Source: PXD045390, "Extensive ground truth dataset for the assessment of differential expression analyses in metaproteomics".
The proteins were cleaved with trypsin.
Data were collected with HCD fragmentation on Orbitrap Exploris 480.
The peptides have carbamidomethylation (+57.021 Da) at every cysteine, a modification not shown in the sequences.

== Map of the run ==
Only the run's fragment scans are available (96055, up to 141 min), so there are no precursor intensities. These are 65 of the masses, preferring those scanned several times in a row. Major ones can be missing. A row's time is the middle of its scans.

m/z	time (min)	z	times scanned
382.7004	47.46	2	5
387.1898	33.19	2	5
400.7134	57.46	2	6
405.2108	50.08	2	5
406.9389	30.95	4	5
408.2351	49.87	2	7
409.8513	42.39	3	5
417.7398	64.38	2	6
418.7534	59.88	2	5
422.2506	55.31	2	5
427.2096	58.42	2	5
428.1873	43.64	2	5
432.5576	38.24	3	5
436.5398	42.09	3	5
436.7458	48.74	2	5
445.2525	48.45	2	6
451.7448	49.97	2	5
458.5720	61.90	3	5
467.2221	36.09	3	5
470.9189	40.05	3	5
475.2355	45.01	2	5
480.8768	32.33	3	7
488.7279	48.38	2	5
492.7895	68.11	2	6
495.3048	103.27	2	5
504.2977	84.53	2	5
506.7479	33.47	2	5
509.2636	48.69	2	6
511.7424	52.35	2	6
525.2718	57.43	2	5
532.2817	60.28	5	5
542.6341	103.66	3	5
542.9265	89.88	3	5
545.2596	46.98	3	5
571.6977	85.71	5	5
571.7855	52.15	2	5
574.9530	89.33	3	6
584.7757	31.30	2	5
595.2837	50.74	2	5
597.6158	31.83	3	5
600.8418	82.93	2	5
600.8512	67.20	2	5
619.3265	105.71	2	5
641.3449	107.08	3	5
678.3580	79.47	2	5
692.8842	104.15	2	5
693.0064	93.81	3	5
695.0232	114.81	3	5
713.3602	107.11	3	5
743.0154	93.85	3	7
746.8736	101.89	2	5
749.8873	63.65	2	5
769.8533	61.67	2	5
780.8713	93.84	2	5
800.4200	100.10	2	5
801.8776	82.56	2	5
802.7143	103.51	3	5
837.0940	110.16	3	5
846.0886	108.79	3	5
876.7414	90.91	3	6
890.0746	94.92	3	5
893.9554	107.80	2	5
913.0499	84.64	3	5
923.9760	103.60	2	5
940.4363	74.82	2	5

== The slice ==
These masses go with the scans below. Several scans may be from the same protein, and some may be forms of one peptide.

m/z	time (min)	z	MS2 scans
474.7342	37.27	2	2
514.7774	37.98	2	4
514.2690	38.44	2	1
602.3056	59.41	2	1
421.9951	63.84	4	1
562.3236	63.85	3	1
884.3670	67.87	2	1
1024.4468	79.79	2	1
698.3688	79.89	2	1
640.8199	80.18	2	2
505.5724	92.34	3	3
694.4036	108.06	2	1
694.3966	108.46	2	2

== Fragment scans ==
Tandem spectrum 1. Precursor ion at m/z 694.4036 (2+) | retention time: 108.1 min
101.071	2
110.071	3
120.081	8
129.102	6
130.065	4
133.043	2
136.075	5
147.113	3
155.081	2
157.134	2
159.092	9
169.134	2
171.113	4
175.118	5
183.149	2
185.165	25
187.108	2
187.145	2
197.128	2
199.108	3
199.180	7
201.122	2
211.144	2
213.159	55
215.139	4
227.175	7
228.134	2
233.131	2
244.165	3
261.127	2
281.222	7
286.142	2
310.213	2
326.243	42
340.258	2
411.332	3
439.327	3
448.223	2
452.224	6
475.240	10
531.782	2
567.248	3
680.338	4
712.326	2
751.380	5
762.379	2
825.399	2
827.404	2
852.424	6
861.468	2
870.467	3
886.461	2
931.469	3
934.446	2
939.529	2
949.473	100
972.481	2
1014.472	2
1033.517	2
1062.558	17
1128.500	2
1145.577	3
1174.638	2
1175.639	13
Proposed sequence: VLILPTALDNYR 99%
Ion assignments: 136.075 is Imm-Y, 171.113 is int. PT-CO, 175.118 is y1+, 183.149 is int. LP-CO, 185.165 is a2+, 199.108 is int. PT, 199.180 is int. LI-CO, 211.144 is int. LP, 213.159 is b2+, 227.175 is int. LI, 326.243 is b3+, 340.258 is int. LIL, 411.332 is a4+, 439.327 is b4+, 452.224 is y3+, 475.240 is y8++, 531.782 is y9++, 567.248 is y4+, 680.338 is y5+, 852.424 is y7+, 931.469 is y8-H2O+, 949.473 is y8+, 1062.558 is y9+, 1175.639 is y10+

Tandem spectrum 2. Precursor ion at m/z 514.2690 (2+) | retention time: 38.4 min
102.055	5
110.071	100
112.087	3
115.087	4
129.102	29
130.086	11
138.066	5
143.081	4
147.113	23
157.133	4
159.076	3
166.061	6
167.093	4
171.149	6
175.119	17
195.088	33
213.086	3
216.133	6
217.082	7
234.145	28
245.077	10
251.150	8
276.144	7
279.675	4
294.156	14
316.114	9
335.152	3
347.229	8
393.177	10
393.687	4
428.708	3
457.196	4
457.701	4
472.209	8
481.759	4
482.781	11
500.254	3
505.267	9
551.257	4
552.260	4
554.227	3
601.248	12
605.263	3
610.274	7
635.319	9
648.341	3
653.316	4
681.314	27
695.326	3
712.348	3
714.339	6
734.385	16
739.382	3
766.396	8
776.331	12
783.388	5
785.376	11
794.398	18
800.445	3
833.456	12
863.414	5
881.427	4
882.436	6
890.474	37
Proposed sequence: HGVVCGALSK 99%
Ion assignments: 110.071 is Imm-H, 129.102 is y1-H2O+, 130.086 is y1-NH3+, 147.113 is y1+, 167.093 is a2+, 195.088 is b2+, 216.133 is y2-H2O+, 234.145 is y2+, 276.144 is b3-H2O+, 294.156 is b3+, 347.229 is y3+, 505.267 is parent-H2O++, 610.274 is b6+, 635.319 is y6+, 653.316 is a7+, 681.314 is b7+, 734.385 is y7+, 794.398 is b8+, 833.456 is y8+, 863.414 is b9-H2O+, 881.427 is b9+, 890.474 is y9+

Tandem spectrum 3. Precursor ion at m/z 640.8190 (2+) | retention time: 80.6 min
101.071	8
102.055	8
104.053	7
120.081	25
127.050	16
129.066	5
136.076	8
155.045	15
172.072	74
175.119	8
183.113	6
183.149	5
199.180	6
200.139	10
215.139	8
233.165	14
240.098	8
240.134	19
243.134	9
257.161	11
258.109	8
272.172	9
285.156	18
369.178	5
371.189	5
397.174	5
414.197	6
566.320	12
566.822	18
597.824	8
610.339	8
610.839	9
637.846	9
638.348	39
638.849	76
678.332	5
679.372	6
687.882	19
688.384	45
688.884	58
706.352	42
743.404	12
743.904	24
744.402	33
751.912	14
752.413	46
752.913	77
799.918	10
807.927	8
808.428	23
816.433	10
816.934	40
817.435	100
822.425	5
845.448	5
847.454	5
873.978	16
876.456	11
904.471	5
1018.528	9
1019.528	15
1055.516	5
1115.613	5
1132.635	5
Proposed sequence: AGFEGIPEAYAR 45%
Ion assignments: 101.071 is a2+, 102.055 is Imm-E, 120.081 is Imm-F, 129.066 is b2+, 136.076 is Imm-Y, 175.119 is y1+, 706.352 is y6+, 876.456 is y8+

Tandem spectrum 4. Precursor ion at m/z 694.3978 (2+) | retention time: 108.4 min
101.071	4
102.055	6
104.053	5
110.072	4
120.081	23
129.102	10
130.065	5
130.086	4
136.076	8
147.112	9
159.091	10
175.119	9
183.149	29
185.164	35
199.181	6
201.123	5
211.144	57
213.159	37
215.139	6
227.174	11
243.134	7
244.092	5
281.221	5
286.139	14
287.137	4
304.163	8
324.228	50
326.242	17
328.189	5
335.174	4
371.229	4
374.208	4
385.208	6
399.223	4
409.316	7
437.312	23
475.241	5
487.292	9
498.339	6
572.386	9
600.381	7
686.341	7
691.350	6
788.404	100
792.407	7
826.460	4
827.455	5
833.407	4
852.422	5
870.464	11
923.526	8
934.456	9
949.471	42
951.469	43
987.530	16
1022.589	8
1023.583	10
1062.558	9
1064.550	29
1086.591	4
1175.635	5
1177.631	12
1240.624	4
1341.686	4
Same precursor as scan 1 and at about the same time. Shared peaks include that scan's b2+, b3+, y1+, y7+, y8+, y8++, y9+ and y10+.
Proposed sequence: VLILPTALDNYR 90%
Ion assignments: 136.076 is Imm-Y, 175.119 is y1+, 185.164 is a2+, 213.159 is b2+, 324.228 is int. ILP, 326.242 is b3+, 437.312 is int. LILP, 475.241 is y8++, 852.422 is y7+, 949.471 is y8+, 1062.558 is y9+, 1175.635 is y10+
Probable second peptide in the scan: VGFVGGM[Oxidation]DIPLIR (2+, m/z 695.38): 304.163 is b3+, 498.339 is y4+, 987.530 is y9+, 1086.591 is y10+

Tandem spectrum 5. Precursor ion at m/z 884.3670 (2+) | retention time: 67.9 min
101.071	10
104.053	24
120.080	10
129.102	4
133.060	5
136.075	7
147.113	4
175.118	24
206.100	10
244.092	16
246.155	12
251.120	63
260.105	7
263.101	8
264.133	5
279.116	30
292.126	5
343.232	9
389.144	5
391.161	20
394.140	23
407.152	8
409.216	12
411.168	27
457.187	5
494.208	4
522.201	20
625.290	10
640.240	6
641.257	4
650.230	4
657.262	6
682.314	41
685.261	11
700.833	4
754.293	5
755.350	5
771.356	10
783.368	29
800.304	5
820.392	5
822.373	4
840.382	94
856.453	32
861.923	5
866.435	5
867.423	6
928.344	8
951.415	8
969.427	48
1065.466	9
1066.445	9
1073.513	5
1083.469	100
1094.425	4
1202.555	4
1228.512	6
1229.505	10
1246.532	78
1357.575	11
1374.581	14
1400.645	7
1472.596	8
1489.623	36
Proposed sequence: MFDQYNEGTGSEYAR 99%
Ion assignments: 101.071 is Imm-Q, 104.053 is Imm-M, 120.080 is Imm-F, 136.075 is Imm-Y, 175.118 is y1+, 244.092 is int. DQ, 246.155 is y2+, 251.120 is a2+, 263.101 is int. FD, 264.133 is int. QY-CO, 279.116 is b2+, 292.126 is int. QY, 391.161 is int. FDQ, 394.140 is b3+, 407.152 is int. DQY, 409.216 is y3+, 494.208 is a4+, 522.201 is b4+, 625.290 is y5+, 682.314 is y6+, 685.261 is b5+, 783.368 is y7+, 822.373 is y8-H2O+, 840.382 is y8+, 928.344 is b7+, 951.415 is y9-H2O+, 969.427 is y9+, 1065.466 is y10-H2O+, 1066.445 is y10-NH3+, 1083.469 is y10+, 1228.512 is y11-H2O+, 1229.505 is y11-NH3+, 1246.532 is y11+, 1357.575 is y12-NH3+, 1374.581 is y12+, 1472.596 is y13-NH3+, 1489.623 is y13+

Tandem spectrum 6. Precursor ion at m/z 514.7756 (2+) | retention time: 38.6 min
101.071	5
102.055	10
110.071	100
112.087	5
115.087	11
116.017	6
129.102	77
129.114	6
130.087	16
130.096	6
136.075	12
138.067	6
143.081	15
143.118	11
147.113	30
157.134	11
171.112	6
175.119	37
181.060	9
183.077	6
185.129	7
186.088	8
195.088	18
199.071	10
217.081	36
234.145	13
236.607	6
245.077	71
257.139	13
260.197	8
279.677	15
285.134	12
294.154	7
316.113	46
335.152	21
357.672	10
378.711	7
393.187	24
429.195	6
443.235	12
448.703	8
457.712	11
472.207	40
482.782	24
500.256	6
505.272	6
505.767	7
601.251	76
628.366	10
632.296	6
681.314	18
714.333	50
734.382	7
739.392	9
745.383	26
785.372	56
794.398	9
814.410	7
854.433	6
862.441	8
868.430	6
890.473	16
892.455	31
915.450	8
Proposed sequence: HGVVCGALSK isolated at M+1 85%
Ion assignments: 110.071 is Imm-H, 129.102 is y1-H2O+, 130.087 is y1-NH3+, 147.113 is y1+, 195.088 is b2+, 234.145 is y2+, 294.154 is b3+, 505.272 is parent-H2O++, 681.314 is b7+, 734.382 is y7+, 794.398 is b8+, 890.473 is y9+

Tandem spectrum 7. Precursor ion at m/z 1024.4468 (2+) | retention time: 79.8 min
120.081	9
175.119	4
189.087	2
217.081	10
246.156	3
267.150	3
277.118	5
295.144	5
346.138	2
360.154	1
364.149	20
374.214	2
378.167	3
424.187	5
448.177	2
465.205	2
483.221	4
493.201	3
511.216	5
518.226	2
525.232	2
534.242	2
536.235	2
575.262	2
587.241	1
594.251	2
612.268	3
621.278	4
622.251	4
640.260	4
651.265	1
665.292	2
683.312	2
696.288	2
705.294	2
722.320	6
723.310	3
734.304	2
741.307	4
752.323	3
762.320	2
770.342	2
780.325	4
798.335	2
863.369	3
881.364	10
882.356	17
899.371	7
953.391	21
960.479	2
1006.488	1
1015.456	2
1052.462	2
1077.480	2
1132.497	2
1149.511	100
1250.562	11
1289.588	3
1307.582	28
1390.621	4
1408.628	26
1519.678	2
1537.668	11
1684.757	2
Proposed sequence: SEFFETGTPVACTSCQAR 99%
Ion assignments: 120.081 is Imm-F, 175.119 is y1+, 189.087 is a2+, 217.081 is b2+, 246.156 is y2+, 267.150 is int. FF-CO, 277.118 is int. EF, 295.144 is int. FF, 346.138 is b3-H2O+, 360.154 is int. FET-H2O, 364.149 is b3+, 374.214 is y3+, 378.167 is int. FET, 424.187 is int. EFF, 483.221 is a4+, 493.201 is b4-H2O+, 511.216 is b4+, 518.226 is y9-NH3++, 525.232 is int. FFET, 534.242 is y4+, 575.262 is y10++, 612.268 is a5+, 621.278 is y5+, 622.251 is b5-H2O+, 640.260 is b5+, 705.294 is y6-NH3+, 722.320 is y6+, 741.307 is b6+, 780.325 is b7-H2O+, 798.335 is b7+, 881.364 is b8-H2O+, 882.356 is y7+, 899.371 is b8+, 953.391 is y8+, 1052.462 is y9+, 1077.480 is b10-H2O+, 1132.497 is y10-NH3+, 1149.511 is y10+, 1250.562 is y11+, 1307.582 is y12+, 1390.621 is y13-H2O+, 1408.628 is y13+, 1537.668 is y14+, 1684.757 is y15+

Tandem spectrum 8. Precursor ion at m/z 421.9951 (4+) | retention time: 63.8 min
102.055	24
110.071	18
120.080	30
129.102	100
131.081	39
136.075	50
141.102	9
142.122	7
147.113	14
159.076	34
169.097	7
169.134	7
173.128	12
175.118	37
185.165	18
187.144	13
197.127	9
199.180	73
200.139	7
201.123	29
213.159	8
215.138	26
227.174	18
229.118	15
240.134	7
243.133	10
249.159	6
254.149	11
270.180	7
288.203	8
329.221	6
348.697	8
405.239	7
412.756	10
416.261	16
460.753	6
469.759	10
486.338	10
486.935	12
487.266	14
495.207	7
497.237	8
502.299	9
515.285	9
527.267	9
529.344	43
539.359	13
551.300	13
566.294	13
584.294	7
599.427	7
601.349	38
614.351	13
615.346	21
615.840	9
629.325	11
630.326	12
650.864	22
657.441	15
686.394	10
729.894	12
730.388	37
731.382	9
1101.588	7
Proposed sequence: LLSAAKDEAEKLQLR 99%
Ion assignments: 102.055 is Imm-E, 175.118 is y1+, 199.180 is a2+, 227.174 is b2+, 288.203 is y2+, 329.221 is y5++, 416.261 is y3+, 486.935 is y13+++, 487.266 is y13+++ 13C, 529.344 is y4+, 551.300 is y9++, 615.346 is y10++, 650.864 is y11++, 657.441 is y5+, 729.894 is y13++, 1101.588 is y9+

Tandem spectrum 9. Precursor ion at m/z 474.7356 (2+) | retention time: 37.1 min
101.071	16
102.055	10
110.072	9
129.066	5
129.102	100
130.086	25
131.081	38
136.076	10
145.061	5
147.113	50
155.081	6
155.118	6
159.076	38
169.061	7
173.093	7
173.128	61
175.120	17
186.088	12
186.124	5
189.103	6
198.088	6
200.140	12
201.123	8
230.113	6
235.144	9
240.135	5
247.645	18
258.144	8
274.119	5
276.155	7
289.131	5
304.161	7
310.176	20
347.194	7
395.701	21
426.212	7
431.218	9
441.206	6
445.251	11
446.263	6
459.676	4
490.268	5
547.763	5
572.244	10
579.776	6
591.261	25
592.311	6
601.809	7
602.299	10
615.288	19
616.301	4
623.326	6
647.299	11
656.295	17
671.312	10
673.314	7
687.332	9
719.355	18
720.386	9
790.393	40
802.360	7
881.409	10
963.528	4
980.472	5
Proposed sequence: SAAKDEAEK 99%
Ion assignments: 102.055 is Imm-E, 129.102 is y1-H2O+, 130.086 is y1-NH3+, 131.081 is a2+, 147.113 is y1+, 159.076 is b2+, 230.113 is b3+, 258.144 is y2-H2O+, 276.155 is y2+, 347.194 is y3+, 395.701 is y7++, 431.218 is y8++, 591.261 is y5+, 673.314 is b7+, 719.355 is y6+, 790.393 is y7+, 802.360 is b8+

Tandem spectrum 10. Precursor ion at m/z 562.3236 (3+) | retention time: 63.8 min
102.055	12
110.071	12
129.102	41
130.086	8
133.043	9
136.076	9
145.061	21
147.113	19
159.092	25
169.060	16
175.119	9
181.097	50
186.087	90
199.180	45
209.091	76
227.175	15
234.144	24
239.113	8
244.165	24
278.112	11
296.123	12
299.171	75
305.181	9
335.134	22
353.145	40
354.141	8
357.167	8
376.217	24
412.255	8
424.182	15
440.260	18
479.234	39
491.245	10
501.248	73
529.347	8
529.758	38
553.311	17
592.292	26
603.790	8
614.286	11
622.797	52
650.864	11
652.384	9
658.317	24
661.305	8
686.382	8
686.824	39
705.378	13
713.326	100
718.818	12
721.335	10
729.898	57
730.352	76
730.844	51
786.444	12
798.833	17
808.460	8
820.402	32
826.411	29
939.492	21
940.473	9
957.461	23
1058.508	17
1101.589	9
Same neutral mass as scan 8, in a different charge state and at about the same time. Shared peaks include scan 8's b2+, y1+, y4+, y9+, y11++ and y13++.
Proposed sequence: LLSAAKDEAEKLQLR 90%
Ion assignments: 102.055 is Imm-E, 175.119 is y1+, 199.180 is a2+, 227.175 is b2+, 529.347 is y4+, 650.864 is y11++, 686.382 is y12++, 729.898 is y13++, 786.444 is y14++, 1101.589 is y9+
Probable second peptide in the scan: EPSGAWTHDITDAASK (3+, m/z 562.60): 147.113 is y1+, 234.144 is y2+, 305.181 is y3+, 376.217 is y4+, 491.245 is y5+, 592.292 is y6+, 705.378 is y7+, 820.402 is y8+, 957.461 is y9+, 1058.508 is y10+

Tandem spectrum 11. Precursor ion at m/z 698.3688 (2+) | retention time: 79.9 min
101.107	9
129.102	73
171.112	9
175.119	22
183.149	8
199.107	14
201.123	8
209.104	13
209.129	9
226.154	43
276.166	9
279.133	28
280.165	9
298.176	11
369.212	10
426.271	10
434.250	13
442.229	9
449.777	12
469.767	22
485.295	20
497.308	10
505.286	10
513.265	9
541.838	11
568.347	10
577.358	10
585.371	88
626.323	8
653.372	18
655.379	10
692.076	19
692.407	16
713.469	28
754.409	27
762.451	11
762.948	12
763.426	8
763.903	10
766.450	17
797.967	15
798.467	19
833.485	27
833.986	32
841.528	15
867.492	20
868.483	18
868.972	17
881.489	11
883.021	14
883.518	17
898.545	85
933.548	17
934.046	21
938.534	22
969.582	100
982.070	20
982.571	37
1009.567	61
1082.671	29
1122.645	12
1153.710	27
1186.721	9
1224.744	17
Proposed sequence: DASENLILIDRH 65% or NLRQM[Oxidation]YRAATR 5%
Ion assignments (best match): 653.372 is y5+, 766.450 is y6+, 1122.645 is y9+
Probable second peptide in the scan: KPTVAAADLAAIAGQKPVITR (3+, m/z 697.75): 175.119 is y1+, 226.154 is b2+, 276.166 is y2+, 426.271 is b4+, 497.308 is b5+, 568.347 is b6+, 585.371 is y5+, 713.469 is y6+, 754.409 is b8+, 841.528 is y7+, 867.492 is b9+, 898.545 is y8+, 938.534 is b10+, 969.582 is y9+, 1009.567 is b11+, 1082.671 is y10+, 1153.710 is y11+, 1224.744 is y12+

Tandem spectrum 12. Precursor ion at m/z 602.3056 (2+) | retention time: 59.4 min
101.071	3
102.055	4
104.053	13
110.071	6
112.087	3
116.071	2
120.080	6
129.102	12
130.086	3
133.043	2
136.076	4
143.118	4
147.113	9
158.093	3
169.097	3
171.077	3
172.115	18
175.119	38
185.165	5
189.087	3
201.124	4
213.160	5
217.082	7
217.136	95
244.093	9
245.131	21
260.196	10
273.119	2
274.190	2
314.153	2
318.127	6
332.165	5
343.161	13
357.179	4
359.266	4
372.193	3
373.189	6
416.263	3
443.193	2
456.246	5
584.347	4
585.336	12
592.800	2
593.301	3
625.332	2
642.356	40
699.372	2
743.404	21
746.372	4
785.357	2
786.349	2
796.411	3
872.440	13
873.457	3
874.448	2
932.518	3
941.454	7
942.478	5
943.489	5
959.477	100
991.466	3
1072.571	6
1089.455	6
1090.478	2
Proposed sequence: MISETPELQR 99%
Ion assignments: 101.071 is Imm-Q, 102.055 is Imm-E, 104.053 is Imm-M, 112.087 is Imm-R-NH3, 158.093 is y1-NH3+, 175.119 is y1+, 189.087 is int. SE-CO, 201.124 is int. IS, 217.082 is int. SE, 217.136 is a2+, 245.131 is b2+, 314.153 is b3-H2O+, 318.127 is int. SET, 332.165 is b3+, 416.263 is y3+, 443.193 is b4-H2O+, 593.301 is parent-H2O++, 625.332 is y5-NH3+, 642.356 is y5+, 743.404 is y6+, 872.440 is y7+, 959.477 is y8+, 1072.571 is y9+

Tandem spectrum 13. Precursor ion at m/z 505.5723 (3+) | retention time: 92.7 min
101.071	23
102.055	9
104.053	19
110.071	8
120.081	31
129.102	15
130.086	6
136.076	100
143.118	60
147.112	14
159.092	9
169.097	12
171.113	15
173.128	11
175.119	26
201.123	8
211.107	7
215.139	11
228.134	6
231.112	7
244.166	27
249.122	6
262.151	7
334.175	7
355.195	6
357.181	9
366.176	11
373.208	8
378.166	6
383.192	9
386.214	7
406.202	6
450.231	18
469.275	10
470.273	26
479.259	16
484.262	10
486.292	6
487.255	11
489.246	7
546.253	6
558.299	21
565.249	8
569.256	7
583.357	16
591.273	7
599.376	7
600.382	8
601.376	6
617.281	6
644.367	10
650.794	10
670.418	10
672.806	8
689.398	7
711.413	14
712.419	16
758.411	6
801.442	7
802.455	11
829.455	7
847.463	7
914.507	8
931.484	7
Proposed sequence: no confident match
A peptide near this m/z would explain some peaks: RAEILQMALLEPK (3+, m/z 504.63): 147.112 is y1+, 244.166 is y2+, 373.208 is y3+, 470.273 is b4+, 486.292 is y4+, 583.357 is b5+, 599.376 is y5+, 670.418 is y6+, 711.413 is b6+

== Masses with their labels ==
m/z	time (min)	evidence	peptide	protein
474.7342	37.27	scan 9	SAAKDEAEK	Uncharacterized protein (Q1M5D3)
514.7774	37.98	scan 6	HGVVCGALSK isolated at M+1	fnrN
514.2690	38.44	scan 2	HGVVCGALSK	fnrN
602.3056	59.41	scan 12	MISETPELQR	fnrN
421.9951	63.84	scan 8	LLSAAKDEAEKLQLR	Uncharacterized protein (Q1M5D3)
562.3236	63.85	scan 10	LLSAAKDEAEKLQLR	Uncharacterized protein (Q1M5D3)
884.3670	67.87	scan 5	MFDQYNEGTGSEYAR	Uncharacterized protein (Q1M5D3)
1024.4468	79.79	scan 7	SEFFETGTPVACTSCQAR	fnrN
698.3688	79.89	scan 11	DASENLILIDRH (uncertain)	Uncharacterized protein (Q1M5D3), if the peptide is right
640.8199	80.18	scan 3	AGFEGIPEAYAR (only a guess)	Plasmid stabilization element (Q1M521), if the peptide is right
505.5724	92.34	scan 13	not assigned	-
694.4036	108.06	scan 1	VLILPTALDNYR	Plasmid stabilization element (Q1M521)
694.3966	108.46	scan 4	VLILPTALDNYR	Plasmid stabilization element (Q1M521)

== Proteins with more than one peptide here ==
- Scans 2, 6, 7 and 12: 3 peptides of Probable transcriptional activator (fnrN, P24290, Rhizobium leguminosarum). These scans cover residues 6-33 and 126-135 of its 240 residues.
- Scans 5, 8, 9 and 10: 3 peptides of Uncharacterized protein (pRL110603, Q1M5D3, Rhizobium johnstonii). These scans cover residues 1-15 and 19-33 of its 88 residues. Scan 11 may belong here too.